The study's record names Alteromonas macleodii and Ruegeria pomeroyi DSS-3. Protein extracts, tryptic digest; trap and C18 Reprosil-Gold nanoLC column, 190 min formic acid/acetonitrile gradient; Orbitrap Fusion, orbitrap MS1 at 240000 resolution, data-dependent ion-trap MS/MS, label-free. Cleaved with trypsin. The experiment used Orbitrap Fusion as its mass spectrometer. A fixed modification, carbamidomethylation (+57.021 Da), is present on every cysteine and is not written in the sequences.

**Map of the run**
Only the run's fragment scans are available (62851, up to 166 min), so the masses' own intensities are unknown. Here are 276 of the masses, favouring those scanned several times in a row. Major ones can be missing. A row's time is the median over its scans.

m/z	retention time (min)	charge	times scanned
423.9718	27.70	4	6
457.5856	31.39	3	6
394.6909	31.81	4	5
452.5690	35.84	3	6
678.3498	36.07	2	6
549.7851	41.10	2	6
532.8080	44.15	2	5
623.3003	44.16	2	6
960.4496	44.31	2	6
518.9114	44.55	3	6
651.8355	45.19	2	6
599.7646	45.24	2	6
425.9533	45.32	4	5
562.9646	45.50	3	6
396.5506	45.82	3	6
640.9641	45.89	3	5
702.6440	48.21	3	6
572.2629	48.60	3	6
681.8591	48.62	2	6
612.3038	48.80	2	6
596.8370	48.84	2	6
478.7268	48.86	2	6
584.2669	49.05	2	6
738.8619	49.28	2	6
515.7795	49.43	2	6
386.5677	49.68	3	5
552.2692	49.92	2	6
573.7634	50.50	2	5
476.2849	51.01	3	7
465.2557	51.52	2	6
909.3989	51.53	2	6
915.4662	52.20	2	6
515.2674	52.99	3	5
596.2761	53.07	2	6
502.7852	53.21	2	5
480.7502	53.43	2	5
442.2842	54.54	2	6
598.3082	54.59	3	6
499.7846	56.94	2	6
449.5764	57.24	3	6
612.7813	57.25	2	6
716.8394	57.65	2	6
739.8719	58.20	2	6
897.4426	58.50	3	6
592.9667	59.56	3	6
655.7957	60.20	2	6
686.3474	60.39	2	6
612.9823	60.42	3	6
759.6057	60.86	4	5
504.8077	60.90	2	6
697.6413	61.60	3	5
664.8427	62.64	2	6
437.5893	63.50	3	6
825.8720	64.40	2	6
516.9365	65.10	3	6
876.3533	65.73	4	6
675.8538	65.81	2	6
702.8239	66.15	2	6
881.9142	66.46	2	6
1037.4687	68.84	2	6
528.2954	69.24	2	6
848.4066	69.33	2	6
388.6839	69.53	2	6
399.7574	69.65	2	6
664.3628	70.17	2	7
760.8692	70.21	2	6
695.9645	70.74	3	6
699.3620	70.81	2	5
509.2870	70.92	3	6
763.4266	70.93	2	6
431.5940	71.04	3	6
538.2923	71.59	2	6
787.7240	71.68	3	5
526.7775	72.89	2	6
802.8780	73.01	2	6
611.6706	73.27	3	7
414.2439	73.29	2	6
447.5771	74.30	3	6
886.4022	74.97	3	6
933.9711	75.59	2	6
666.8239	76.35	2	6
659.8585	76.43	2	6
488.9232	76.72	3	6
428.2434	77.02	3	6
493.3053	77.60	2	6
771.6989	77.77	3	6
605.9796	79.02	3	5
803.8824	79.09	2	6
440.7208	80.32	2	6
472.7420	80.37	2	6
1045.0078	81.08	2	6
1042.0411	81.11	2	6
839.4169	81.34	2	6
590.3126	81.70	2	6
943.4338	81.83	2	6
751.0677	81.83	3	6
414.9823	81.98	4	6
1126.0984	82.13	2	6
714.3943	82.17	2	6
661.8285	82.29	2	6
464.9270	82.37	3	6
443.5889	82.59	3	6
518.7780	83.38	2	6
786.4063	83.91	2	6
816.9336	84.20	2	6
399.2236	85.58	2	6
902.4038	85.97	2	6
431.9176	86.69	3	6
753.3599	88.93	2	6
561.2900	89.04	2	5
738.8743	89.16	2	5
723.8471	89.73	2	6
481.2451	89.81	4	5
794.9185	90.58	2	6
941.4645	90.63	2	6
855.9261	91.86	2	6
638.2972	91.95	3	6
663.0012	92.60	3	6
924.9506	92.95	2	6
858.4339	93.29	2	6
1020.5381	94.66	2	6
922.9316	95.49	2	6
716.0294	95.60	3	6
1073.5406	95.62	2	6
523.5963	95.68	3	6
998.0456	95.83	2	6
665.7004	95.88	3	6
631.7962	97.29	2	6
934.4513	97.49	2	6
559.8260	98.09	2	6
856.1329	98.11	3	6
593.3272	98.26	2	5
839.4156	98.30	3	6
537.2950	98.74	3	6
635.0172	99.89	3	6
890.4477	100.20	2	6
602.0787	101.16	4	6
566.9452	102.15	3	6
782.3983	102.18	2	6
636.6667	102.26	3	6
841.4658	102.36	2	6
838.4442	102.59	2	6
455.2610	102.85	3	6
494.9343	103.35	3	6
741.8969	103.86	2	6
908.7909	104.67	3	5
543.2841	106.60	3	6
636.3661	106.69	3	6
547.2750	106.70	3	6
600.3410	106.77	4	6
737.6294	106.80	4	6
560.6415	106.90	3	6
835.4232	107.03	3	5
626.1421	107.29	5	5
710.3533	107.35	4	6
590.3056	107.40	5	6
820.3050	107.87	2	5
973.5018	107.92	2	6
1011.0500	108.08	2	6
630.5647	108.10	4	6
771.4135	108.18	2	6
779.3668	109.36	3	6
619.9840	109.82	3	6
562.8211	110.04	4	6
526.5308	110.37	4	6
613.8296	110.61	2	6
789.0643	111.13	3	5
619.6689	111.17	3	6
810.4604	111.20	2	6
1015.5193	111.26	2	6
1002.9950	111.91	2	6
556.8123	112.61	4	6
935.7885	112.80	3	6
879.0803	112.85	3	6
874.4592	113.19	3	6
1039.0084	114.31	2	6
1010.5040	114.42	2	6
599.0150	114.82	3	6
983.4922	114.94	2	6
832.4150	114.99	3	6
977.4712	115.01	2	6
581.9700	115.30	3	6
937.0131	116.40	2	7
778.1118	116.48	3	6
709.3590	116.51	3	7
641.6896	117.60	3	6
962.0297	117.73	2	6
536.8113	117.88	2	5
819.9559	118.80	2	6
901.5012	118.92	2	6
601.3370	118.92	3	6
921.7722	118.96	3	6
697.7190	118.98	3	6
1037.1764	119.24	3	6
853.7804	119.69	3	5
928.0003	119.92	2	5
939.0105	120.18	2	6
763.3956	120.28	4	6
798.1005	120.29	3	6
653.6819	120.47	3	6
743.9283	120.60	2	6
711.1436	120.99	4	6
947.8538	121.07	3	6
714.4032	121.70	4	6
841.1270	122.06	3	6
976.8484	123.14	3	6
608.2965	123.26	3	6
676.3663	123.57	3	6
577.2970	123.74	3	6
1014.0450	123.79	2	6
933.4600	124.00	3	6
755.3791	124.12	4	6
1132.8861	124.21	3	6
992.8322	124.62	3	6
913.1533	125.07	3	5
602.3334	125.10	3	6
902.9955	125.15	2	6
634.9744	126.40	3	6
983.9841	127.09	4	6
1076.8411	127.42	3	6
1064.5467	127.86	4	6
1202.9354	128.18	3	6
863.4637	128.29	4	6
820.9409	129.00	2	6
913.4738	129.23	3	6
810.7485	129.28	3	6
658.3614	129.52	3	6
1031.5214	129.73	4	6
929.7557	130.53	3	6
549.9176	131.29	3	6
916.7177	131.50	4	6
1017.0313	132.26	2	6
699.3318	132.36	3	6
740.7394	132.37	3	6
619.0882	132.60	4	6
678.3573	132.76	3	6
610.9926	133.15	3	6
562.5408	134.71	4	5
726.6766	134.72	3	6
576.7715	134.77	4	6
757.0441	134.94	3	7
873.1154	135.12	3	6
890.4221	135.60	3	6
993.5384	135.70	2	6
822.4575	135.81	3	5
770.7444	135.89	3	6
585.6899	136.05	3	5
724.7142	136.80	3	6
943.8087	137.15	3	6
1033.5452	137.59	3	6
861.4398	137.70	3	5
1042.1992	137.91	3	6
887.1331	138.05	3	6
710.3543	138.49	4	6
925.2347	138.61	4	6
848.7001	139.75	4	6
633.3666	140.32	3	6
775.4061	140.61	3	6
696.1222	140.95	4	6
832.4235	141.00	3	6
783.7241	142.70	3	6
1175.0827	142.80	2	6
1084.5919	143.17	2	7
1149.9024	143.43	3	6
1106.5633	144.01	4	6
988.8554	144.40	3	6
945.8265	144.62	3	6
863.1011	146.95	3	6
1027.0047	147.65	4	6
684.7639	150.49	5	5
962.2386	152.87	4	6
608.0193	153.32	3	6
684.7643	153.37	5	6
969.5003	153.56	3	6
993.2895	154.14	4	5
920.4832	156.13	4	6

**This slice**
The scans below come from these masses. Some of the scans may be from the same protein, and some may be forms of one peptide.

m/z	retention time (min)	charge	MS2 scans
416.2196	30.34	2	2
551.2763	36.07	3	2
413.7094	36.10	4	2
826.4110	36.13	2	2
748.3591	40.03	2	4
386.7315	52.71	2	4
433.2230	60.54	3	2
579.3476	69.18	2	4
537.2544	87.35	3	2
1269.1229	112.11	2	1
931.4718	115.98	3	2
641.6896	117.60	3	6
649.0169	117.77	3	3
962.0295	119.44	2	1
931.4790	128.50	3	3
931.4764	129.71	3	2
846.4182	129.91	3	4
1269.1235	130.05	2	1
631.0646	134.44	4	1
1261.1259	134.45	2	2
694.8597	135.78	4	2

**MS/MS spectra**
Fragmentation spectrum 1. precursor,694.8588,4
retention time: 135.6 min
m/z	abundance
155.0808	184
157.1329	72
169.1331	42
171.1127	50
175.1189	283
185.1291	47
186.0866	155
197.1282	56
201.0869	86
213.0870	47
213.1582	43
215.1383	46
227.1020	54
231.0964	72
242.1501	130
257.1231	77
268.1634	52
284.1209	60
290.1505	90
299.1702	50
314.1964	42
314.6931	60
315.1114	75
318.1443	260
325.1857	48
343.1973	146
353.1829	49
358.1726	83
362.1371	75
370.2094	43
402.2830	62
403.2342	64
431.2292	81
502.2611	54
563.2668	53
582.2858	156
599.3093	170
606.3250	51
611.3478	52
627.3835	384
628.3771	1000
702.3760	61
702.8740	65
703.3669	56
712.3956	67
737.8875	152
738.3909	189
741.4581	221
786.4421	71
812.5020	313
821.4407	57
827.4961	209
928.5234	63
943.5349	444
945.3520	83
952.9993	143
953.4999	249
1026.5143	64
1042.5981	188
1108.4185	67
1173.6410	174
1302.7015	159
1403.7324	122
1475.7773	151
Fragment assignments: y(5) 628.3771, y(8) 943.5349, y(7) 812.5020, y(1) 175.1189, int PGY 318.1443, y(17)^2+ iso1 953.4999, y(6) 741.4581, y(13)^2+ iso1 738.3909, y(9) 1042.5981, int PG 155.0808, y(10) 1173.6410, b(7) 599.3093, y(11) 1302.7015, b(7)-NH3 582.2858, int AN 186.0866, y(13)^2+ 737.8875, b(4) 343.1973, y(17)^2+ 952.9993, b(3) 242.1501, y(12) 1403.7324, int TANA 358.1726, int PGYI 431.2292, int ANA 257.1231, int CPG 315.1114, int TEM 362.1371, int AI-CO 157.1329, int TE 231.0964, b(8) 712.3956, y(12)^2+ iso1 702.8740, b(11) 1026.5143, y(3) 402.2830, y(12)^2+ 702.3760, y(5)^2+ 314.6931, int IT-H2O 197.1282, int PE 227.1020, y(5)-NH3 611.3478, int GI 171.1127, int NAI 299.1702, b(4)-H2O 325.1857, int AI 185.1291, int TE-H2O 213.0870, int IT 215.1383, int ANAI 370.2094
Ranked matches:
  AGITANAICPGYIATEMVMAIPEKVR - near certain, 99%
Source protein: Acetoacetyl-CoA reductase (phbB, Q5LXA9)

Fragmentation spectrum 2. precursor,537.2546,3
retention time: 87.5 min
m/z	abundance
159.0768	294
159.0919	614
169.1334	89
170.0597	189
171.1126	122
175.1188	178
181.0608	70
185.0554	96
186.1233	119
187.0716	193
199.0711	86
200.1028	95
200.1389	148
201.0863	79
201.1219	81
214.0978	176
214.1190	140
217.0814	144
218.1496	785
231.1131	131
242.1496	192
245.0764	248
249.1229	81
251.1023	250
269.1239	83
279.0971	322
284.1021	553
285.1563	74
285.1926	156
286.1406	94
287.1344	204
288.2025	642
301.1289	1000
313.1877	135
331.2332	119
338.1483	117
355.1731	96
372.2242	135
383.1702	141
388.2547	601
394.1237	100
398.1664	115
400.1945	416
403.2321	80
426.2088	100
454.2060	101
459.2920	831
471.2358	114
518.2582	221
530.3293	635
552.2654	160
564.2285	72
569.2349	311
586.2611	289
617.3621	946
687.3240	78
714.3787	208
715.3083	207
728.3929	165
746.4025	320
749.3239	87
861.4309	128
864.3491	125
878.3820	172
Fragment assignments: b(2) 301.1289, y(7) 617.3621, y(5) 459.2920, y(2) 218.1496, y(6) 530.3293, imm. W 159.0919, y(4) 388.2547, b(2)-NH3 284.1021, b(3) 400.1945, int DY 279.0971, y(8) 746.4025, b(5)-NH3 569.2349, int SA 159.0768, b(5) 586.2611, int DY-CO 251.1023, int DE 245.0764, int SAAG 287.1344, int AD 187.0716, int AGI 242.1496, y(8)-H2O 728.3929, y(2)-H2O 200.1389, int ES 217.0814, b(3)-NH3 383.1702, int NV 214.1190, int AAGI 313.1877, y(9) 861.4309, b(7) 864.3491, int VA 171.1126, int NV-CO 186.1233, y(3) 331.2332, b(4) 471.2358, b(4)-NH3 454.2060, int DYD 394.1237, int AAG 200.1028, int VAD 286.1406, b(6) 749.3239, int ES-H2O 199.0711, y(2)-NH3 201.1219, int NVA 285.1563
Ranked matches:
  WNVADYDESAAGIAK - near certain, 99%
Source protein: Acetoacetyl-CoA reductase (phbB, Q5LXA9)

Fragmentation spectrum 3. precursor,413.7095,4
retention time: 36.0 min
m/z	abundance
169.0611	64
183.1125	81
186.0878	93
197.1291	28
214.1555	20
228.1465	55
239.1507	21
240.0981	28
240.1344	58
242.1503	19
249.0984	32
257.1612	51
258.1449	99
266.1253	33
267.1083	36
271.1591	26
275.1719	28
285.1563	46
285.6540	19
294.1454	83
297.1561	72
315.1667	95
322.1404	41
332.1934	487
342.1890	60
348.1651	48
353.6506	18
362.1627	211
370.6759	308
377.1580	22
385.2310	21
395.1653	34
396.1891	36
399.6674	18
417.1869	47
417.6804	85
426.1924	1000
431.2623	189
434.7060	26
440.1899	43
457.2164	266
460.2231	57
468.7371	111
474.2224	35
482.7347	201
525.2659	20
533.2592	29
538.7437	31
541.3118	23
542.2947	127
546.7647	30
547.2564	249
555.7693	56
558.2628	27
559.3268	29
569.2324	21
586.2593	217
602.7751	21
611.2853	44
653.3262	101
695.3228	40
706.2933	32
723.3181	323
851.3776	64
Fragment assignments: b(7)^2+ 426.1924, y(3) 332.1934, b(6) 723.3181, b(4) 457.2164, b(9)^2+ 547.2564, b(5) 586.2593, b(6)^2+ 362.1627, b(8)^2+ 482.7347, y(4) 431.2623, y(5)-NH3 542.2947, y(2)-NH3 258.1449, y(3)-NH3 315.1667, int AN 186.0878, b(7)-NH3^2+ 417.6804, b(7) 851.3776, b(3) 342.1890, b(2) 228.1465, y(2)-H2O 257.1612, b(7)-H2O^2+ 417.1869, int QVG 285.1563, b(10)^2+ 611.2853, b(4)-NH3 440.1899, a(6) 695.3228, int EH 267.1083, b(8)-NH3^2+ 474.2224, int EHQ 395.1653, int HQ 266.1253, int EH-H2O 249.0984, b(6)-NH3 706.2933, b(9)-NH3^2+ 538.7437, y(5) 559.3268, y(2) 275.1719, a(5) 558.2628, int EHQ-H2O 377.1580, b(5)-NH3 569.2324, b(10)-NH3^2+ 602.7751, int QI-CO 214.1555, int QI 242.1503, b(6)-NH3^2+ 353.6506
Ranked matches:
  RANDEHQIEQVGQK - near certain, 99%
Source protein: Ketol-acid reductoisomerase (NADP(+)) (ilvC, Q5LTP7)

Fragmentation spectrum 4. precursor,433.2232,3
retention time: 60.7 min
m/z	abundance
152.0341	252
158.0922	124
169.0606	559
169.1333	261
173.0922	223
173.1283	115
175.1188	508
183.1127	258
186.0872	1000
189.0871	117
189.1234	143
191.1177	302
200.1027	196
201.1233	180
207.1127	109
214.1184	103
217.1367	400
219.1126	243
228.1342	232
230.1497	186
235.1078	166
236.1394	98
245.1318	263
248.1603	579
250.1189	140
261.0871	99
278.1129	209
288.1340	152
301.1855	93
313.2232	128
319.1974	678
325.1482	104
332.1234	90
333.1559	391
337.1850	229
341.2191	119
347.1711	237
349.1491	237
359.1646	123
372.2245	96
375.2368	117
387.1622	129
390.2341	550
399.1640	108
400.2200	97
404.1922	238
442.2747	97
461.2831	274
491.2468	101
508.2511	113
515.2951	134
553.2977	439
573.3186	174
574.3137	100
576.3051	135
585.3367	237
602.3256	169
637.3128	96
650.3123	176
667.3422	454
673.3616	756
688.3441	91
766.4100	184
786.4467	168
Fragment assignments: b(2) 186.0872, y(3) 319.1974, y(2) 248.1603, b(2)-NH3 169.0606, y(4) 390.2341, y(6) 667.3422, y(5) 553.2977, b(3) 333.1559, b(4) 404.1922, int QFA 347.1711, int NYA 349.1491, y(2)-H2O 230.1497, y(7) 766.4100, y(6)-NH3 650.3123, b(4)-NH3 387.1622, a(2) 158.0922, y(4)-H2O 372.2245, y(3)-H2O 301.1855
Ranked matches:
  GQFAQVNYAATK - near certain, 99%
Source protein: Acetoacetyl-CoA reductase (phbB, Q5LXA9)

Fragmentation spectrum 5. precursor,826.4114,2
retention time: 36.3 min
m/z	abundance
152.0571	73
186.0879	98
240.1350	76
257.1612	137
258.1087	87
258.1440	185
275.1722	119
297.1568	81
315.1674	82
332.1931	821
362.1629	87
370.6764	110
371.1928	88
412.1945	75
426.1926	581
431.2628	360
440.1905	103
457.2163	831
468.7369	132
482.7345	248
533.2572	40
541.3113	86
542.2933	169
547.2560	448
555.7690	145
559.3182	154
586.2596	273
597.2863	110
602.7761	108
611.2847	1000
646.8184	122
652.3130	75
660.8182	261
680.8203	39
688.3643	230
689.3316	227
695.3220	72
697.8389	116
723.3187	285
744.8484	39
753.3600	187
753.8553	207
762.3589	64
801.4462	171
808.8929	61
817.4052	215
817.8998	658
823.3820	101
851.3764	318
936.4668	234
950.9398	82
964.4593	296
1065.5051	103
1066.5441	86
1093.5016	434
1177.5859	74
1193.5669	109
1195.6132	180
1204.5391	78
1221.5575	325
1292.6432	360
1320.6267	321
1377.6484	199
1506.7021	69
The same neutral mass as scan 3, in a different charge state and at about the same time. Recurring here: scan 3's b(7)^2+, b(8)^2+, b(9)^2+, b(10)^2+, y(2), y(3), y(4) and y(5).
Fragment assignments: b(10)^2+ 611.2847, b(4) 457.2163, y(3) 332.1931, prec-NH3^2+ 817.8998, b(7)^2+ 426.1926, b(9)^2+ 547.2560, b(9) 1093.5016, a(11) 1292.6432, y(4) 431.2628, b(10) 1221.5575, b(11) 1320.6267, b(7) 851.3764, b(8) 964.4593, b(6) 723.3187, b(5) 586.2596, b(11)^2+ 660.8182, b(8)^2+ 482.7345, a(8) 936.4668, y(6) 688.3643, b(12)^2+ 689.3316, prec-H2O^2+ 817.4052, b(13)^2+ iso1 753.8553, b(12) 1377.6484, b(13)^2+ 753.3600, y(2)-NH3 258.1440, y(10) 1195.6132, y(7) 801.4462, y(5)-NH3 542.2933, y(5) 559.3182, y(2)-H2O 257.1612, y(11)-H2O^2+ 646.8184, y(2) 275.1722, a(10) 1193.5669, b(10)-NH3^2+ 602.7761, b(4)-NH3 440.1905, a(9) 1065.5051, a(7) 823.3820, int AN 186.0879, int QIE 371.1928, int EQ 258.1087, y(3)-NH3 315.1674, b(10)-NH3 1204.5391, b(11)-NH3^2+ 652.3130, a(6) 695.3220, b(13)-NH3^2+ 744.8484, b(12)-NH3^2+ 680.8203
Ranked matches:
  RANDEHQIEQVGQK - near certain, 99%
Source protein: Ketol-acid reductoisomerase (NADP(+)) (ilvC, Q5LTP7)

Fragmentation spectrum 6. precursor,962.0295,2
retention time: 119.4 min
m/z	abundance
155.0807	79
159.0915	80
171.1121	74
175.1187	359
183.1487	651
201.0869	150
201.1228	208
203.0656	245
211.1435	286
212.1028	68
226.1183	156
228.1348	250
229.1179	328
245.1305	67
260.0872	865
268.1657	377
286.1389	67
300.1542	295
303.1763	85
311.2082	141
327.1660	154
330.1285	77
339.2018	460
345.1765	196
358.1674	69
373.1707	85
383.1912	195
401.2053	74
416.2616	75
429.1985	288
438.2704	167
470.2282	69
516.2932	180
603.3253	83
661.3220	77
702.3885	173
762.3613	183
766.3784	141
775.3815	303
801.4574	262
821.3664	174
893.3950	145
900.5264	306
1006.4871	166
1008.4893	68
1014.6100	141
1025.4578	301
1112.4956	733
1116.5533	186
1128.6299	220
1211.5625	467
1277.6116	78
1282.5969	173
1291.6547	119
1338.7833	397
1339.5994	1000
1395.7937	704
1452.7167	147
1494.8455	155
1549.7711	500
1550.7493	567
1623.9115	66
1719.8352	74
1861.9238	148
Fragment assignments: y(14) 1395.7937, y(13) 1338.7833, int GPI 268.1657, y(1) 175.1187, b(2) 229.1179, y(9) 900.5264, b(3) 300.1542, b(4) 429.1985, y(8) 801.4574, y(11) 1128.6299, a(2) 201.1228, int EVGP 383.1912, y(7) 702.3885, y(15) 1494.8455, int EAE 330.1285, a(4) 401.2053, int EVG 286.1389, y(16) 1623.9115
Ranked matches:
  VEAEVGPIDIVVANAGITR - near certain, 99%
Source protein: Acetoacetyl-CoA reductase (phbB, Q5LXA9)
Looks chimeric with: SDGLPIGAVSGFCNMLQR/2 at m/z 961.46, with b(2) 203.0656, b(3) 260.0872, y(2) 303.1763, b(4) 373.1707, y(3) 416.2616, y(8) 1025.4578, y(9) 1112.4956, y(10) 1211.5625, y(11) 1282.5969

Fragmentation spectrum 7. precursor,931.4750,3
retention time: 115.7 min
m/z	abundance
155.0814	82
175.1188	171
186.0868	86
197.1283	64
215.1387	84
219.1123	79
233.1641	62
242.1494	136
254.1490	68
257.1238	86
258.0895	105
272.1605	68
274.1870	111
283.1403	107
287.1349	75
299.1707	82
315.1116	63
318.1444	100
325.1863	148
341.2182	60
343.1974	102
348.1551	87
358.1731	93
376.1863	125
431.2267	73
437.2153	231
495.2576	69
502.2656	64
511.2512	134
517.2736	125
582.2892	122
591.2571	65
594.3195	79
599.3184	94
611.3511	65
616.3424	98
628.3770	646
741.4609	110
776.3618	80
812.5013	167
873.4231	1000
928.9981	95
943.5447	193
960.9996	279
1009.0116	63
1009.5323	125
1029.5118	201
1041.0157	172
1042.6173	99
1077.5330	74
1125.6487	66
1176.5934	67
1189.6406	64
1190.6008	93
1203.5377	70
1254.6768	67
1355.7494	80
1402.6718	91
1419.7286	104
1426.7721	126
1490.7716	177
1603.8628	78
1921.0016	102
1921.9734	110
Relative to scan 1, the neutral mass is about 16.00 Da heavier. The peaks in common include scan 1's b(4), b(7), y(1), y(5), y(6), y(7), y(8) and y(9). Shifted by that mass, divided by the ion's charge: scan 1's y(10) to 1189.6406, y(12) to 1419.7286, y(17)^2+ to 960.9996.
Fragment assignments: y(5) 628.3770, y(17)^2+ 960.9996, y(8) 943.5447, y(13) 1490.7716, y(18)^2+ 1041.0157, y(1) 175.1188, y(7) 812.5013, b(4)-H2O 325.1863, b(3) 242.1494, b(6)-NH3 511.2512, y(13)-CH4SO 1426.7721, b(7)-NH3 582.2892, y(2) 274.1870, y(6) 741.4609, int CP 258.0895, y(12) 1419.7286, b(4) 343.1974, y(17) 1921.0016, int PGY 318.1444, y(9) 1042.6173, y(17)-CH4SO^2+ 928.9981, b(7) 599.3184, int TANA 358.1731, int AN 186.0868, int ANA 257.1238, int IT 215.1387, int NAI 299.1707, int PG 155.0814, y(14) 1603.8628, int TAN 287.1349, int PGYI 431.2267, int GIT-H2O 254.1490, int GIT 272.1605, y(10)-CH4SO 1125.6487, y(5)-NH3 611.3511, int IT-H2O 197.1283, int PGYIA 502.2656, y(10) 1189.6406, y(18)-CH4SO^2+ 1009.0116, int CPG 315.1116
Ranked matches:
  AGITANAICPGYIATEM(ox)VMAIPEKVR - near certain, 99%
Source protein: Acetoacetyl-CoA reductase (phbB, Q5LXA9)
Looks chimeric with: QLVNGVVEGIGGYGNCFGVPCVGGEVR/3 at m/z 931.78, with b(3) 341.2182, y(5) 517.2736, y(6) 616.3424, y(8) 873.4231, y(10) 1029.5118

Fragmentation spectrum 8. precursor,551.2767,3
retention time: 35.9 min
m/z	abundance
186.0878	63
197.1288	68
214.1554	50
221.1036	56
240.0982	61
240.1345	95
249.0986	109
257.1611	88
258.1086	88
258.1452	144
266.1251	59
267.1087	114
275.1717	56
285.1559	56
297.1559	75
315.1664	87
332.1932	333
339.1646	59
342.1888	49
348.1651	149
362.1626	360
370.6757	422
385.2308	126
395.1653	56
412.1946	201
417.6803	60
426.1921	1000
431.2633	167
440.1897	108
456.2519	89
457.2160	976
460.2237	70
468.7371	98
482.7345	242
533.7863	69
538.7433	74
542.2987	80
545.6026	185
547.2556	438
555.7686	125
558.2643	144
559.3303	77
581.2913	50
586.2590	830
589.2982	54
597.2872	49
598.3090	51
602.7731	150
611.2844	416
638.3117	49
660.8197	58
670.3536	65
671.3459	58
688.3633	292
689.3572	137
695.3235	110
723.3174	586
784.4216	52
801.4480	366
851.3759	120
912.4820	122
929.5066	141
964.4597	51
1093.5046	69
The same neutral mass as scan 5, in a different charge state and at about the same time. The peaks in common include scan 5's b(9)^2+, b(10)^2+, b(11)^2+, y(2), y(3), y(4), y(6) and y(7).
Fragment assignments: b(7)^2+ 426.1921, b(4) 457.2160, b(5) 586.2590, b(6) 723.3174, b(9)^2+ 547.2556, b(10)^2+ 611.2844, y(7) 801.4480, b(6)^2+ 362.1626, y(3) 332.1932, y(6) 688.3633, b(8)^2+ 482.7345, prec-NH3^3+ 545.6026, y(4) 431.2633, b(10)-NH3^2+ 602.7731, y(2)-NH3 258.1452, a(5) 558.2643, y(8) 929.5066, y(8)-NH3 912.4820, b(7) 851.3759, int EH 267.1087, a(6) 695.3235, int EH-H2O 249.0986, b(4)-NH3 440.1897, y(8)-H2O^2+ 456.2519, y(2)-H2O 257.1611, int EQ 258.1086, y(3)-NH3 315.1664, y(5)-NH3 542.2987, b(9)-NH3^2+ 538.7433, y(9)^2+ 533.7863, b(9) 1093.5046, y(6)-H2O 670.3536, int AN 186.0878, int EQ-H2O 240.0982, b(7)-NH3^2+ 417.6803, int HQ 266.1251, b(11)^2+ 660.8197, int EHQ 395.1653, y(2) 275.1717, int QVG 285.1559, y(10)-H2O^2+ 589.2982, y(7)-NH3 784.4216, y(10)^2+ 598.3090, b(8) 964.4597, b(3) 342.1888
Ranked matches:
  RANDEHQIEQVGQK - near certain, 99%
Source protein: Ketol-acid reductoisomerase (NADP(+)) (ilvC, Q5LTP7)

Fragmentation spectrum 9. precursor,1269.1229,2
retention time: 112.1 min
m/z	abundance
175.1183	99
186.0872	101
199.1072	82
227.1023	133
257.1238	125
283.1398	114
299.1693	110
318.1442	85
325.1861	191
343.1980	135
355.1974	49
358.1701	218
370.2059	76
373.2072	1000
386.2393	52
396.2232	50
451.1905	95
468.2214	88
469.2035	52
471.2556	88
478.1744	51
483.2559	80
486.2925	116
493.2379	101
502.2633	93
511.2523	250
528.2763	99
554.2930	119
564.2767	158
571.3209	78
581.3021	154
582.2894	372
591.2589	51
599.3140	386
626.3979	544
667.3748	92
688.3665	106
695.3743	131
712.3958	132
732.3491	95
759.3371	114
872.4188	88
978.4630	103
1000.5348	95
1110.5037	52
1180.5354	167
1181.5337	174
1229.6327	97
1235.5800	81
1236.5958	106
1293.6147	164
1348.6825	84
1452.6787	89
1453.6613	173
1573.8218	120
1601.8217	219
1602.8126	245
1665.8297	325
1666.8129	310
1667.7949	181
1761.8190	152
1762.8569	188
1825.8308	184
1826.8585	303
Against scan 7, this peptide measures about 255.17 Da lighter. Recurring here: scan 7's b(4) and b(7). Moved by the same mass: scan 7's y(5) to 373.2072 (y(3) here), y(6) to 486.2925 (y(4) here), y(8) to 688.3665 (y(6) here), y(13) to 1235.5800 (y(11) here), y(14) to 1348.6825 (y(12) here).
Fragment assignments: y(3) 373.2072, b(7) 599.3140, b(7)-NH3 582.2894, y(15) 1665.8297, b(6)-NH3 511.2523, y(15)-CH4SO iso1 1602.8126, y(15)-CH4SO 1601.8217, int TANA 358.1701, b(4)-H2O 325.1861, y(16) 1825.8308, b(7)-H2O 581.3021, b(4) 343.1980, b(8) 712.3958, b(8)-NH3 695.3743, int ANA 257.1238, y(4) 486.2925, int NAI 299.1693, y(6) 688.3665, b(6) 528.2763, int PGYIA 502.2633, b(9) 872.4188, int PGY 318.1442, y(12) 1348.6825, y(11) 1235.5800, a(7) 571.3209, int ANAI 370.2059, int CPGY 478.1744, b(5)-H2O 396.2232, y(3)-H2O 355.1974
Ranked matches:
  AGITANAICPGYIATEM(ox)VMAIPEK - very likely, 85%
Source protein: Acetoacetyl-CoA reductase (phbB, Q5LXA9)

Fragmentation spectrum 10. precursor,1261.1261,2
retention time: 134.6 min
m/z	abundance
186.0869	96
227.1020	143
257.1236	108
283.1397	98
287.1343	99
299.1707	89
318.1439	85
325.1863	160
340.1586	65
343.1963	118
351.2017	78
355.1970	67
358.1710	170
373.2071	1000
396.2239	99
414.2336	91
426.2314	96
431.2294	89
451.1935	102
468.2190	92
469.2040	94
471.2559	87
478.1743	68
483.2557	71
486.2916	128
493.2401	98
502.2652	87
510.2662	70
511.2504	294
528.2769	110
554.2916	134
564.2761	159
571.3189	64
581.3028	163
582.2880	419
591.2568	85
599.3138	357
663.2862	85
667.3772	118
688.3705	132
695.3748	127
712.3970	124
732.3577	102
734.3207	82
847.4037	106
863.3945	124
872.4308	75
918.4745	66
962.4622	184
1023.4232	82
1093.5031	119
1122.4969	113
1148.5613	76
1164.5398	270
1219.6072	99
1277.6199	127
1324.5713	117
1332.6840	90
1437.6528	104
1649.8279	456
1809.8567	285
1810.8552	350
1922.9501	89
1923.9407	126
Against scan 9, this peptide measures about 15.99 Da lighter. The peaks in common include that scan's b(4), b(6), b(7), b(8), b(9), y(3), y(4) and y(6). Shifted by that mass: that scan's y(11) to 1219.6072, y(12) to 1332.6840, y(15) to 1649.8279, y(16) to 1809.8567.
Fragment assignments: y(3) 373.2071, y(15) 1649.8279, b(7)-NH3 582.2880, b(7) 599.3138, y(16) iso1 1810.8552, b(6)-NH3 511.2504, y(16) 1809.8567, int TANA 358.1710, b(7)-H2O 581.3028, b(4)-H2O 325.1863, int PE 227.1020, y(6) 688.3705, y(4) 486.2916, b(8)-NH3 695.3748, y(17) iso1 1923.9407, b(8) 712.3970, b(4) 343.1963, b(6) 528.2769, int ANA 257.1236, y(11) 1219.6072, int TAN 287.1343, b(5)-H2O 396.2239, int AN 186.0869, b(5) 414.2336, y(12) 1332.6840, int NAI 299.1707, y(17) 1922.9501, int PGYI 431.2294, int PGYIA 502.2652, int PGY 318.1439, y(10) 1148.5613, b(9) 872.4308, b(6)-H2O 510.2662, int CPGY 478.1743, y(3)-H2O 355.1970, y(8) 918.4745, a(7) 571.3189
Ranked matches:
  AGITANAICPGYIATEMVMAIPEK - near certain, 99%
Source protein: Acetoacetyl-CoA reductase (phbB, Q5LXA9)

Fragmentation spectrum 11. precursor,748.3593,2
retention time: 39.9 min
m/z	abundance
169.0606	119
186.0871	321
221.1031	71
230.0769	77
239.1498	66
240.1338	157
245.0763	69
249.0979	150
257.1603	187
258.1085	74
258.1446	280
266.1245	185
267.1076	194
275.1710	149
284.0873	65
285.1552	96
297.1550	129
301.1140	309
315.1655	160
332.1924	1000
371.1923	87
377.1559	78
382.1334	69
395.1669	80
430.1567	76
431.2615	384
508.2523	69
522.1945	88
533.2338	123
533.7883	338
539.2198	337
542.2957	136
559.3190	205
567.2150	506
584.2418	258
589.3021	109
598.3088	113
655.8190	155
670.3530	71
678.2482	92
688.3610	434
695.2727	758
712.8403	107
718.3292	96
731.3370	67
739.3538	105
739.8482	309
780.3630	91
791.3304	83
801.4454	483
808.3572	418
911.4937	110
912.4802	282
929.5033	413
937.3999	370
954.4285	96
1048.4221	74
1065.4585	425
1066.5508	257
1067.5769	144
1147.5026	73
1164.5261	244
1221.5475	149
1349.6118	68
Compared with scan 5, this peptide measures about 156.10 Da lighter. The peaks in common include scan 5's y(2), y(3), y(4), y(5), y(6) and y(7). Shifted by that mass: that scan's b(4) to 301.1140 (b(3) here), b(5) to 430.1567 (b(4) here), b(6) to 567.2150 (b(5) here), b(7) to 695.2727 (b(6) here), b(8) to 808.3572 (b(7) here).
Fragment assignments: y(3) 332.1924, b(6) 695.2727, b(5) 567.2150, y(7) 801.4454, y(6) 688.3610, b(9) 1065.4585, b(7) 808.3572, y(8) 929.5033, y(4) 431.2615, b(8) 937.3999, y(9)^2+ 533.7883, a(5) 539.2198, b(2) 186.0871, prec-NH3^2+ 739.8482, b(3) 301.1140, y(8)-NH3 912.4802, y(2)-NH3 258.1446, b(10) 1164.5261, y(5) 559.3190, int EH 267.1076, y(2)-H2O 257.1603, int HQ 266.1245, y(3)-NH3 315.1655, y(11)^2+ 655.8190, int EH-H2O 249.0979, y(2) 275.1710, b(11) 1221.5475, y(5)-NH3 542.2957, b(9)^2+ 533.2338, b(2)-NH3 169.0606, y(10)^2+ 598.3088, y(8)-H2O 911.4937, y(10)-H2O^2+ 589.3021, y(12)^2+ 712.8403, prec-H2O^2+ 739.3538, int QVG 285.1552, b(6)-NH3 678.2482, a(7) 780.3630, int QIE 371.1923, b(7)-NH3 791.3304, int EHQ 395.1669, int EHQ-H2O 377.1559, int ND 230.0769, b(4) 430.1567, b(9)-NH3 1048.4221, int EQ 258.1085, b(10)-NH3 1147.5026, y(6)-H2O 670.3530, int DE 245.0763, int DEH 382.1334, int EHQI 508.2523, b(12) 1349.6118, b(3)-NH3 284.0873
Ranked matches:
  ANDEHQIEQVGQK - near certain, 99%
Source protein: Ketol-acid reductoisomerase (NADP(+)) (ilvC, Q5LTP7)

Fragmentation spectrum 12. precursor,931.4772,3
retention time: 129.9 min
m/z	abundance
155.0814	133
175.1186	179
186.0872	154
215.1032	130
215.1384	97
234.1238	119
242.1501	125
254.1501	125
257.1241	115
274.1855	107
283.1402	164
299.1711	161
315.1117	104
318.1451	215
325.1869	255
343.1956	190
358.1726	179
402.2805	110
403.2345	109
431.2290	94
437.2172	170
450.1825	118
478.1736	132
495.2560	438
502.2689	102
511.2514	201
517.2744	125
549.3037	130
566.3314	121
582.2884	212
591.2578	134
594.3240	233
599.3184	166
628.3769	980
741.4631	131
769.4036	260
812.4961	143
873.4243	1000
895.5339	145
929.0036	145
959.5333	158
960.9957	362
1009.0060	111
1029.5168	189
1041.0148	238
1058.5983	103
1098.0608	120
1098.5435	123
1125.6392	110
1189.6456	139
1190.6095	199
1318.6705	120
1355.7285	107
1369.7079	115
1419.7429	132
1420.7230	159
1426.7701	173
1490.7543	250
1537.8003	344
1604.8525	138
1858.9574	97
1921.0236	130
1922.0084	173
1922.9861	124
Same precursor as scan 7, but 14 min later. A modification may sit on another residue here, which would move the fragments between the two sites. Shared peaks include that scan's y(6), y(7), y(10), y(12), y(13), y(17), y(17)^2+ and y(18)^2+.
Fragment assignments: y(5) 628.3769, y(17)^2+ 960.9957, b(4)-H2O 325.1869, y(13) 1490.7543, y(18)^2+ 1041.0148, int PGY 318.1451, b(7)-NH3 582.2884, b(6)-NH3 511.2514, b(4) 343.1956, int TANA 358.1726, y(1) 175.1186, y(13)-CH4SO 1426.7701, b(7) 599.3184, int NAI 299.1711, y(8) 959.5333, y(8)-CH4SO 895.5339, y(17)-CH4SO^2+ 929.0036, y(7) 812.4961, y(10) 1189.6456, y(12) 1419.7429, int CPGY 478.1736, y(6) 741.4631, y(17) 1921.0236, b(3) 242.1501, y(11) 1318.6705, int ANA 257.1241, y(3) 402.2805, y(10)-CH4SO 1125.6392, y(12)-CH4SO 1355.7285, y(2) 274.1855, int CPG 315.1117, y(9) 1058.5983, int PGYIA 502.2689, int PGYI 431.2290
Ranked matches:
  AGITANAICPGYIATEMVM(ox)AIPEKVR - near certain, 99%
Source protein: Acetoacetyl-CoA reductase (phbB, Q5LXA9)

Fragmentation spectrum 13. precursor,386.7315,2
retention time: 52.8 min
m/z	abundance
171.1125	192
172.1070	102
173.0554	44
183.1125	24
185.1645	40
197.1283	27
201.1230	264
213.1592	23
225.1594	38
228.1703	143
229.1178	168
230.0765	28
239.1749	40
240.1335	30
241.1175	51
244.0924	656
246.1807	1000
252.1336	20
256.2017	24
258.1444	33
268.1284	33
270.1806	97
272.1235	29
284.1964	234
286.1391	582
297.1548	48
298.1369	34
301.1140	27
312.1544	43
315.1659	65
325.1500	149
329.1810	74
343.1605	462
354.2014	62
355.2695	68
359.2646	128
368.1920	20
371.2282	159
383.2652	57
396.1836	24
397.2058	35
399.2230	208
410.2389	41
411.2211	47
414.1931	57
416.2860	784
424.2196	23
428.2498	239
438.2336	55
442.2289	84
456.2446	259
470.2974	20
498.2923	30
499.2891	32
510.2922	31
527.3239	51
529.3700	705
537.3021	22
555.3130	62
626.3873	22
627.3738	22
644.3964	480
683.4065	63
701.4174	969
Fragment assignments: y(2) 246.1807, y(7) 701.4174, y(4) 416.2860, y(5) 529.3700, b(3) 244.0924, int GDL 286.1391, y(6) 644.3964, int GDLG 343.1605, int DL-CO 201.1230, int LGI 284.1964, int DLGI 399.2230, int LG 171.1125, int DL 229.1178, y(2)-H2O 228.1703, y(3) 359.2646, int GIV 270.1806, y(7)-H2O 683.4065, b(5) 414.1931, int LGIV 383.2652, int GD 173.0554, int IV-CO 185.1645, b(5)-H2O 396.1836, int IV 213.1592, y(6)-NH3 627.3738, y(6)-H2O 626.3873
Ranked matches:
  AGDLGIVK - near certain, 99%
Source protein: Acetoacetyl-CoA reductase (phbB, Q5LXA9)

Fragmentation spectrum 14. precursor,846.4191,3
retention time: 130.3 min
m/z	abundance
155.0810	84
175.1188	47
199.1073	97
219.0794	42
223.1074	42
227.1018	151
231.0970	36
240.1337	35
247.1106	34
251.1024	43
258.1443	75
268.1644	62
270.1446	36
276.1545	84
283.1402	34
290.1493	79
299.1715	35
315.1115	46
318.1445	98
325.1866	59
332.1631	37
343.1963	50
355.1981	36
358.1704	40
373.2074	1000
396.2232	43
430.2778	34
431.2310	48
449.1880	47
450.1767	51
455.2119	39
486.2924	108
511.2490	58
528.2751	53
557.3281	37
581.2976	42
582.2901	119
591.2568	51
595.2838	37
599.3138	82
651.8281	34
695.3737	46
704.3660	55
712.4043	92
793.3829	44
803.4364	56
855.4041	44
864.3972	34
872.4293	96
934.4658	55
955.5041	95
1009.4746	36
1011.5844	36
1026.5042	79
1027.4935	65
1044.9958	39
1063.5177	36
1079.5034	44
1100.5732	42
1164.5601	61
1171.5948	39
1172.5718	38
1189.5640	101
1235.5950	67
The same neutral mass as scan 9, in a different charge state, but 18 min later. A modification may sit on another residue here, which would move the fragments between the two sites. Recurring here: scan 9's b(4), b(6), b(7), b(8), b(9), y(3), y(4) and y(11).
Fragment assignments: y(3) 373.2074, int PE 227.1018, b(7)-NH3 582.2901, y(4) 486.2924, b(12) 1189.5640, int PGY 318.1445, int PE-CO 199.1073, b(9) 872.4293, b(8) 712.4043, int PG 155.0810, y(2) 276.1545, b(7) 599.3138, b(11) 1026.5042, y(2)-H2O 258.1443, y(11) 1235.5950, y(10) 1164.5601, b(4)-H2O 325.1866, b(6)-NH3 511.2490, y(7) 803.4364, y(6) 704.3660, y(8) 934.4658, b(6) 528.2751, b(4) 343.1963, int PGYI 431.2310, int MVM(ox)A 449.1880, int CPG 315.1115, b(8)-NH3 695.3737, b(9)-NH3 855.4041, b(5)-H2O 396.2232, int M(ox)A 219.0794, b(7)-H2O 581.2976, int TANA 358.1704, y(11)-CH4SO 1171.5948, int M(ox)AI 332.1631, y(5) 557.3281, int TE 231.0970, b(11)-NH3 1009.4746, y(3)-H2O 355.1981, y(9) 1063.5177, int NAI 299.1715, int VM(ox) 247.1106
Ranked matches:
  AGITANAICPGYIATEMVM(ox)AIPEK - near certain, 99%
Source protein: Acetoacetyl-CoA reductase (phbB, Q5LXA9)

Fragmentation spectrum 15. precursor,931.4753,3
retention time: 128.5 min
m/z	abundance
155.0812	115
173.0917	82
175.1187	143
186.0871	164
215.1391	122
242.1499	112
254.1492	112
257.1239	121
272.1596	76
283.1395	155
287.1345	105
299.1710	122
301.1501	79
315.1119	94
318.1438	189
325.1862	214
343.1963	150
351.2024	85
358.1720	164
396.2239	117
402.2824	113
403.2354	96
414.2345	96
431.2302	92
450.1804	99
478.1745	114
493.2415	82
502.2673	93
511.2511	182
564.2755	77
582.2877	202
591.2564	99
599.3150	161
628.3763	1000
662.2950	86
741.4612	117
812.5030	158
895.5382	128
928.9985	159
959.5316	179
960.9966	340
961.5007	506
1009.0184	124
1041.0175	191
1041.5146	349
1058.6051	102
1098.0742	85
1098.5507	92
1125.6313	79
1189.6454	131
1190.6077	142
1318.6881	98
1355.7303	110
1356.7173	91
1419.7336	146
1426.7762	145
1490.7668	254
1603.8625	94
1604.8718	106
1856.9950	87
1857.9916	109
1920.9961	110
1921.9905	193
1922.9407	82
The same precursor as scan 7, but 13 min later. A modification may sit on another residue here, which would move the fragments between the two sites. Recurring here: that scan's y(7), y(10), y(12), y(13), y(14), y(17), y(17)^2+ and y(18)^2+.
Fragment assignments: y(5) 628.3763, y(17)^2+ iso1 961.5007, y(18)^2+ iso1 1041.5146, y(17)^2+ 960.9966, y(13) 1490.7668, b(4)-H2O 325.1862, b(7)-NH3 582.2877, y(17) iso1 1921.9905, y(18)^2+ 1041.0175, int PGY 318.1438, b(6)-NH3 511.2511, y(8) 959.5316, int TANA 358.1720, int AN 186.0871, b(7) 599.3150, y(17)-CH4SO^2+ 928.9985, y(7) 812.5030, b(4) 343.1963, y(12) 1419.7336, y(13)-CH4SO 1426.7762, y(1) 175.1187, y(10) 1189.6454, y(8)-CH4SO 895.5382, y(18)-CH4SO^2+ 1009.0184, int NAI 299.1710, int IT 215.1391, int ANA 257.1239, y(6) 741.4612, b(5)-H2O 396.2239, int PG 155.0812, int CPGY 478.1745, y(3) 402.2824, b(3) 242.1499, int GIT-H2O 254.1492, y(12)-CH4SO 1355.7303, y(17) 1920.9961, y(17)-CH4SO iso1 1857.9916, y(14) iso1 1604.8718, int TAN 287.1345, y(9) 1058.6051, y(11) 1318.6881, b(5) 414.2345, y(14) 1603.8625, int CPG 315.1119, int PGYIA 502.2673, int PGYI 431.2302, y(17)-CH4SO 1856.9950, int TA 173.0917, int GIT 272.1596
Ranked matches:
  AGITANAICPGYIATEMVM(ox)AIPEKVR - near certain, 99%
Source protein: Acetoacetyl-CoA reductase (phbB, Q5LXA9)

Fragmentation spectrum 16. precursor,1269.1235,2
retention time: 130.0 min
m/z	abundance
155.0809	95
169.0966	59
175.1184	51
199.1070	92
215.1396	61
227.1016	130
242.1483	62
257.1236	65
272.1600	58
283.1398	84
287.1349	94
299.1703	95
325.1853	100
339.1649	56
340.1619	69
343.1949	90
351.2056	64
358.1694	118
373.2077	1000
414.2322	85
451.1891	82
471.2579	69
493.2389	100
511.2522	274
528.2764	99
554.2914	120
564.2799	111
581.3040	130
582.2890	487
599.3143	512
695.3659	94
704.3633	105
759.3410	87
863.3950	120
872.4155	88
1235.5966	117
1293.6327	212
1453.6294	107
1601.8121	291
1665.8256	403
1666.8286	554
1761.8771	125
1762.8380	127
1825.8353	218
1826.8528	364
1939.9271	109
The same precursor as scan 9, but 18 min later. A modification may sit on another residue here, which would move the fragments between the two sites. Shared peaks include that scan's b(4), b(6), b(7), b(9), y(3), y(11), y(15) and y(16).
Fragment assignments: y(3) 373.2077, y(15) iso1 1666.8286, b(7) 599.3143, b(7)-NH3 582.2890, y(15) 1665.8256, y(16) iso1 1826.8528, y(15)-CH4SO 1601.8121, b(6)-NH3 511.2522, y(16) 1825.8353, int PE 227.1016, b(7)-H2O 581.3040, int TANA 358.1694, y(11) 1235.5966, y(6) 704.3633, b(4)-H2O 325.1853, b(6) 528.2764, int NAI 299.1703, int PG 155.0809, int TAN 287.1349, b(8)-NH3 695.3659, int PE-CO 199.1070, b(4) 343.1949, b(9) 872.4155, b(5) 414.2322, int ANA 257.1236, b(3) 242.1483, int IT 215.1396, int GIT 272.1600
Ranked matches:
  AGITANAICPGYIATEMVM(ox)AIPEK - very likely, 85%
Source protein: Acetoacetyl-CoA reductase (phbB, Q5LXA9)

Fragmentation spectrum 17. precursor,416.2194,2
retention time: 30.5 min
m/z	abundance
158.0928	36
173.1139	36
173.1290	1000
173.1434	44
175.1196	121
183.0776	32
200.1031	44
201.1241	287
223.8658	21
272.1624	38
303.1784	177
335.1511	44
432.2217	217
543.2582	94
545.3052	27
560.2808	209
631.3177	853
Fragment assignments: a(2) 173.1290, y(6) 631.3177, b(2) 201.1241, y(4) 432.2217, y(5) 560.2808, y(3) 303.1784, y(1) 175.1196, y(5)-NH3 543.2582, int AQ 200.1031, b(3) 272.1624, y(1)-NH3 158.0928
Ranked matches:
  SLAQEGAR - near certain, 99%
Source protein: Acetoacetyl-CoA reductase (phbB, Q5LXA9)

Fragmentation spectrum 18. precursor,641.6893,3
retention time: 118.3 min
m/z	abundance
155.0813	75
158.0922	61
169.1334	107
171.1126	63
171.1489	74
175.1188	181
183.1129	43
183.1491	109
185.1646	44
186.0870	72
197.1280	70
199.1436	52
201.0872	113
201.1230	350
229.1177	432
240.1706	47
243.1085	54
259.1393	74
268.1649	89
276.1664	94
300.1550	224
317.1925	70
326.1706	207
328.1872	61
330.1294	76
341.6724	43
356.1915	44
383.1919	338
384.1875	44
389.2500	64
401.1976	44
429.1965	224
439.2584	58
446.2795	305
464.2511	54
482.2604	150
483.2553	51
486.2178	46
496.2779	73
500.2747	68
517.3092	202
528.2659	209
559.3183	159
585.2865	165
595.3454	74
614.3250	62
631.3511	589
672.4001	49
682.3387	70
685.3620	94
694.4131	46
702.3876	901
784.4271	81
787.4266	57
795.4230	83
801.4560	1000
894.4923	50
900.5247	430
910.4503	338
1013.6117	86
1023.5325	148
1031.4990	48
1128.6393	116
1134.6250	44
The same neutral mass as scan 6, in a different charge state. Shared peaks include scan 6's b(2), b(3), b(4), y(1), y(7), y(8), y(9) and y(11).
Fragment assignments: y(8) 801.4560, y(7) 702.3876, y(6) 631.3511, b(2) 229.1177, y(9) 900.5247, a(2) 201.1230, int EVGP 383.1919, b(9) 910.4503, b(3) 300.1550, b(4) 429.1965, b(5) 528.2659, int PID 326.1706, y(5) 517.3092, y(1) 175.1188, b(6) 585.2865, b(10) 1023.5325, y(11) 1128.6393, int EA 201.0872, y(7)-NH3 685.3620, y(2) 276.1664, int GPI 268.1649, y(10) 1013.6117, b(8) 795.4230, y(8)-NH3 784.4271, int EAE 330.1294, int GP 155.0813, int VV-CO 171.1489, y(2)-NH3 259.1393, int AN 186.0870, b(7) 682.3387, y(3) 389.2500, int VA 171.1126, y(6)-NH3 614.3250, int DIV 328.1872, y(1)-NH3 158.0922, int NAG 243.1085, int VV 199.1436, int VANA 356.1915
Ranked matches:
  VEAEVGPIDIVVANAGITR - near certain, 99%
Source protein: Acetoacetyl-CoA reductase (phbB, Q5LXA9)

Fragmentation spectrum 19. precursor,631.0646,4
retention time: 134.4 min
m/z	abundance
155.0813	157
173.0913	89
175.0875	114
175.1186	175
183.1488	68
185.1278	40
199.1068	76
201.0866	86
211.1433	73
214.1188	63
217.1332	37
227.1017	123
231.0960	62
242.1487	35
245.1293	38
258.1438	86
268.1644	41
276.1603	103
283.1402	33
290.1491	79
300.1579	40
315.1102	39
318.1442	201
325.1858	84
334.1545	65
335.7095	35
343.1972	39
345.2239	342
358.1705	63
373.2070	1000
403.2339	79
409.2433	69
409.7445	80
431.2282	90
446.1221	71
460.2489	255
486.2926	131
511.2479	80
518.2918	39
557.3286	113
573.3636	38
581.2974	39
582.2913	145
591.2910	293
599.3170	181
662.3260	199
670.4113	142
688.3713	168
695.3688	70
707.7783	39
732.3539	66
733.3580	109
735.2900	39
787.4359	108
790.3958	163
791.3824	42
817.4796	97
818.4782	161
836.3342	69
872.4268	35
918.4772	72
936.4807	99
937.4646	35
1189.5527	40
Same neutral mass as scan 10, at another charge and at about the same time. Shared peaks include that scan's b(4), b(7), b(9), y(3), y(4), y(6) and y(8).
Fragment assignments: y(3) 373.2070, int PGY 318.1442, b(7) 599.3170, y(6) 688.3713, b(7)-NH3 582.2913, y(4) 486.2926, y(5) 557.3286, y(7) 787.4359, int PGYI 431.2282, y(2)-H2O 258.1438, b(4)-H2O 325.1858, b(6)-NH3 511.2479, y(8) 918.4772, b(8)-NH3 695.3688, int TANA 358.1705, b(12) 1189.5527, b(4) 343.1972, b(7)-H2O 581.2974, int CPG 315.1102, b(3) 242.1487, b(9) 872.4268
Ranked matches:
  AGITANAICPGYIATEMVMAIPEK - near certain, 99%
Source protein: Acetoacetyl-CoA reductase (phbB, Q5LXA9)

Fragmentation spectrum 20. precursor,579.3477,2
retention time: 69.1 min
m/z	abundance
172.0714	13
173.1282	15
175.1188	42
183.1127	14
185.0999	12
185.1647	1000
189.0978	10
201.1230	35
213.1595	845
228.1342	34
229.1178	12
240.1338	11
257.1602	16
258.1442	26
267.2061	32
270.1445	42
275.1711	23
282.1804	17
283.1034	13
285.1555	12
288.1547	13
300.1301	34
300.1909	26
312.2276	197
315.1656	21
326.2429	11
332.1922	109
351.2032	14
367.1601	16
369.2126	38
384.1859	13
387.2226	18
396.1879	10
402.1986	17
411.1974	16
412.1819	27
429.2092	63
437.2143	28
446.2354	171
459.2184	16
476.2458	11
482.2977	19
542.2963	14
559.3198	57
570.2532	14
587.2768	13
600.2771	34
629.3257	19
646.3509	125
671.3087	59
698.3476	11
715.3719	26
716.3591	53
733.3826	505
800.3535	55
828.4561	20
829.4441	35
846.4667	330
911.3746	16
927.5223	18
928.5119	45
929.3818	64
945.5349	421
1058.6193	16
Fragment assignments: a(2) 185.1647, b(2) 213.1595, y(7) 733.3826, y(9) 945.5349, y(8) 846.4667, b(3) 312.2276, y(4) 446.2354, y(6) 646.3509, y(3) 332.1922, y(4)-NH3 429.2092, y(5) 559.3198, y(7)-NH3 716.3591, y(9)-NH3 928.5119, int ISS-H2O 270.1445, y(8)-NH3 829.4441, int IS 201.1230, int NGQ 300.1301, int VIS 300.1909, y(7)-H2O 715.3719, y(2)-NH3 258.1442, y(2) 275.1711, y(3)-NH3 315.1656, y(8)-H2O 828.4561, y(6)-NH3 629.3257, y(9)-H2O 927.5223, int VISS 387.2226, int SSIN 402.1986, int VIS-H2O 282.1804, y(2)-H2O 257.1602, y(10) 1058.6193, int IS-CO 173.1282, int IS-H2O 183.1127, y(5)-NH3 542.2963, int NG 172.0714, int ISS 288.1547, int ING 285.1555, int IVI 326.2429
Ranked matches:
  VIVISSINGQK - near certain, 99%
Source protein: Acetoacetyl-CoA reductase (phbB, Q5LXA9)
Looks chimeric with: AGVEEAYFDR/2 at m/z 578.77, with y(1) 175.1188, b(3) 228.1342, y(3) 437.2143, y(4) 600.2771, y(6) 800.3535

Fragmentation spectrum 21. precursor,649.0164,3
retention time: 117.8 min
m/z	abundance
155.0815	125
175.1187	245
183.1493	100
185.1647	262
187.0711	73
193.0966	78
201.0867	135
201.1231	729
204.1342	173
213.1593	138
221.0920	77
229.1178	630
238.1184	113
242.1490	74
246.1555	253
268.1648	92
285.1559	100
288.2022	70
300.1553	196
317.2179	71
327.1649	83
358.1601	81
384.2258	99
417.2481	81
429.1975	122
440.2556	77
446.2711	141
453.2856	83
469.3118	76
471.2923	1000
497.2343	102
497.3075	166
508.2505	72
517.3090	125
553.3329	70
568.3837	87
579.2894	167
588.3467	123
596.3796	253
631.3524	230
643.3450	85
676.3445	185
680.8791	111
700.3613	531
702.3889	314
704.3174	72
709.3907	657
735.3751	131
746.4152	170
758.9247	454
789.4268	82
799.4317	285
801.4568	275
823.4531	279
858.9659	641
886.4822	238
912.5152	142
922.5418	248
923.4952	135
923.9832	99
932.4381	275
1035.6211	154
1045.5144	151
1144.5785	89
Compared with scan 18, this peptide measures about 21.98 Da heavier. The peaks in common include scan 18's b(2), b(3), b(4), y(1), y(5), y(6), y(7) and y(8). Moved by the same mass: scan 18's b(9) to 932.4381, b(10) to 1045.5144.
Fragment assignments: a(2) 201.1231, y(14)^2+ 709.3907, y(17)^2+ 858.9659, b(2) 229.1178, y(15)^2+ 758.9247, y(7) 702.3889, y(16)^2+ 823.4531, b(9) 932.4381, y(8) 801.4568, int IV-CO 185.1647, y(1) 175.1187, y(6) 631.3524, b(3) 300.1553, b(10) 1045.5144, y(4) 446.2711, int IV 213.1593, y(18)^2+ 923.4952, int EA 201.0867, y(5) 517.3090, int GP 155.0815, b(4) 429.1975, y(13)^2+ 680.8791, int VAN 285.1559, int VVAN 384.2258, int GPI 268.1648, b(11) 1144.5785, prec-NH3^3+ 643.3450, int AGI 242.1490
Ranked matches:
  VEAEVGPIDIVVANAGITR, carrying a sodium ion in place of a proton (+21.982 Da) at an undetermined site - very likely, 90%
Source protein: Acetoacetyl-CoA reductase (phbB, Q5LXA9)

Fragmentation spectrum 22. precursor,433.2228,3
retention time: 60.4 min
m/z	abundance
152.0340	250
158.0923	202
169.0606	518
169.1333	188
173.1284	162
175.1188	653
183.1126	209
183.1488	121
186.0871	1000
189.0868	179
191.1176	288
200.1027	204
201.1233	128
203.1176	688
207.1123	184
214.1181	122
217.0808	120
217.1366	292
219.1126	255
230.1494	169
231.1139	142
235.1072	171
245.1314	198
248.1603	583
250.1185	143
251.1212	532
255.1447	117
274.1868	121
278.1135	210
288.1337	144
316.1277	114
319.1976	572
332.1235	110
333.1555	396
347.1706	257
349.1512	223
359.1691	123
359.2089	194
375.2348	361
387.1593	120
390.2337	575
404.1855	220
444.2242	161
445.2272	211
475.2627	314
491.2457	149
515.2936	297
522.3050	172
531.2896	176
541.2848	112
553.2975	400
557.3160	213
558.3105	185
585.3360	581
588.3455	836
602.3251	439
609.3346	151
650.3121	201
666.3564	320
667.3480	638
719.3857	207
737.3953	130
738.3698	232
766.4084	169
The same precursor as scan 4 and at about the same time. The peaks in common include that scan's b(2), b(3), y(2), y(3), y(4), y(5) and y(7).
Fragment assignments: b(2) 186.0871, y(2) 248.1603, y(4) 390.2337, y(3) 319.1976, b(2)-NH3 169.0606, y(5) 553.2975, b(3) 333.1555, int QFA 347.1706, int NYA 349.1512, a(2) 158.0923, y(6)-NH3 650.3121, y(2)-H2O 230.1494, y(7) 766.4084, b(3)-NH3 316.1277
Ranked matches:
  GQFAQVNYAATK - near certain, 99%
Source protein: Acetoacetyl-CoA reductase (phbB, Q5LXA9)
Looks chimeric with: KNGSGIAGSFTVR/3 at m/z 431.90, with y(1) 175.1188, y(2) 274.1868, y(3) 375.2348, y(4) 522.3050, y(5) 609.3346, y(6) 666.3564, y(7) 737.3953

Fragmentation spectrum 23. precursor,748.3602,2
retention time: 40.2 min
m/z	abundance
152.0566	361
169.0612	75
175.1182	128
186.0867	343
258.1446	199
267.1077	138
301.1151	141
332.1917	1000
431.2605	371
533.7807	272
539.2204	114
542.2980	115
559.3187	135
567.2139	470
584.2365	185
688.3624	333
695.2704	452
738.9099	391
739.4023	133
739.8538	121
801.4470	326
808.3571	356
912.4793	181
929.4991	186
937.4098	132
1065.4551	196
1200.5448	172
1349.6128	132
The same precursor as scan 11 and at about the same time. The peaks in common include scan 11's b(12), y(3), y(4), y(5), y(6), y(7), y(8) and y(9)^2+.
Fragment assignments: y(3) 332.1917, b(5) 567.2139, b(6) 695.2704, y(4) 431.2605, b(7) 808.3571, b(2) 186.0867, y(6) 688.3624, y(7) 801.4470, y(9)^2+ 533.7807, y(2)-NH3 258.1446, b(9) 1065.4551, y(8) 929.4991, y(8)-NH3 912.4793, b(3) 301.1151, int EH 267.1077, y(5) 559.3187, b(12) 1349.6128, b(8) 937.4098, prec-NH3^2+ 739.8538, y(5)-NH3 542.2980, a(5) 539.2204, b(2)-NH3 169.0612
Ranked matches:
  ANDEHQIEQVGQK - near certain, 99%
Source protein: Ketol-acid reductoisomerase (NADP(+)) (ilvC, Q5LTP7)

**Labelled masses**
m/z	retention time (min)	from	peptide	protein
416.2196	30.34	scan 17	SLAQEGAR	phbB
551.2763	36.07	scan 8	RANDEHQIEQVGQK	ilvC
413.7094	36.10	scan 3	RANDEHQIEQVGQK	ilvC
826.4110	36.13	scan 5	RANDEHQIEQVGQK	ilvC
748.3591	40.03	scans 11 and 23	ANDEHQIEQVGQK	ilvC
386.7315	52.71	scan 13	AGDLGIVK	phbB
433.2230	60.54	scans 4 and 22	GQFAQVNYAATK	phbB
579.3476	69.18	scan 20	VIVISSINGQK	phbB
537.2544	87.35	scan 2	WNVADYDESAAGIAK	phbB
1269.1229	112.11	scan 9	AGITANAICPGYIATEM(ox)VMAIPEK	phbB
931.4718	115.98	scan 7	AGITANAICPGYIATEM(ox)VMAIPEKVR	phbB
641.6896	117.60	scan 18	VEAEVGPIDIVVANAGITR	phbB
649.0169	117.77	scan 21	VEAEVGPIDIVVANAGITR with a sodium ion in place of a proton (+21.982 Da); the site is not settled	phbB
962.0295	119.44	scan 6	VEAEVGPIDIVVANAGITR	phbB
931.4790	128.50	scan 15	AGITANAICPGYIATEMVM(ox)AIPEKVR	phbB
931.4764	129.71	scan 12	AGITANAICPGYIATEMVM(ox)AIPEKVR	phbB
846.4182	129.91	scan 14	AGITANAICPGYIATEMVM(ox)AIPEK	phbB
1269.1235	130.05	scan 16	AGITANAICPGYIATEMVM(ox)AIPEK	phbB
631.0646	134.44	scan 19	AGITANAICPGYIATEMVMAIPEK	phbB
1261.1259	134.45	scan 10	AGITANAICPGYIATEMVMAIPEK	phbB
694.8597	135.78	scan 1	AGITANAICPGYIATEMVMAIPEKVR	phbB

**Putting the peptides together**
- Scans 1, 2, 4, 6, 7, 9, 10, 12, 13, 14, 15, 16, 17, 18, 19, 20, 21 and 22: 8 peptides of Acetoacetyl-CoA reductase (phbB, Q5LXA9). These scans cover residues 54-87 and 129-193 of its 240 residues.
- Scans 3, 5, 8, 11 and 23: 2 peptides of Ketol-acid reductoisomerase (NADP(+)) (ilvC, Q5LTP7). These scans cover residues 308-321 of its 340 residues.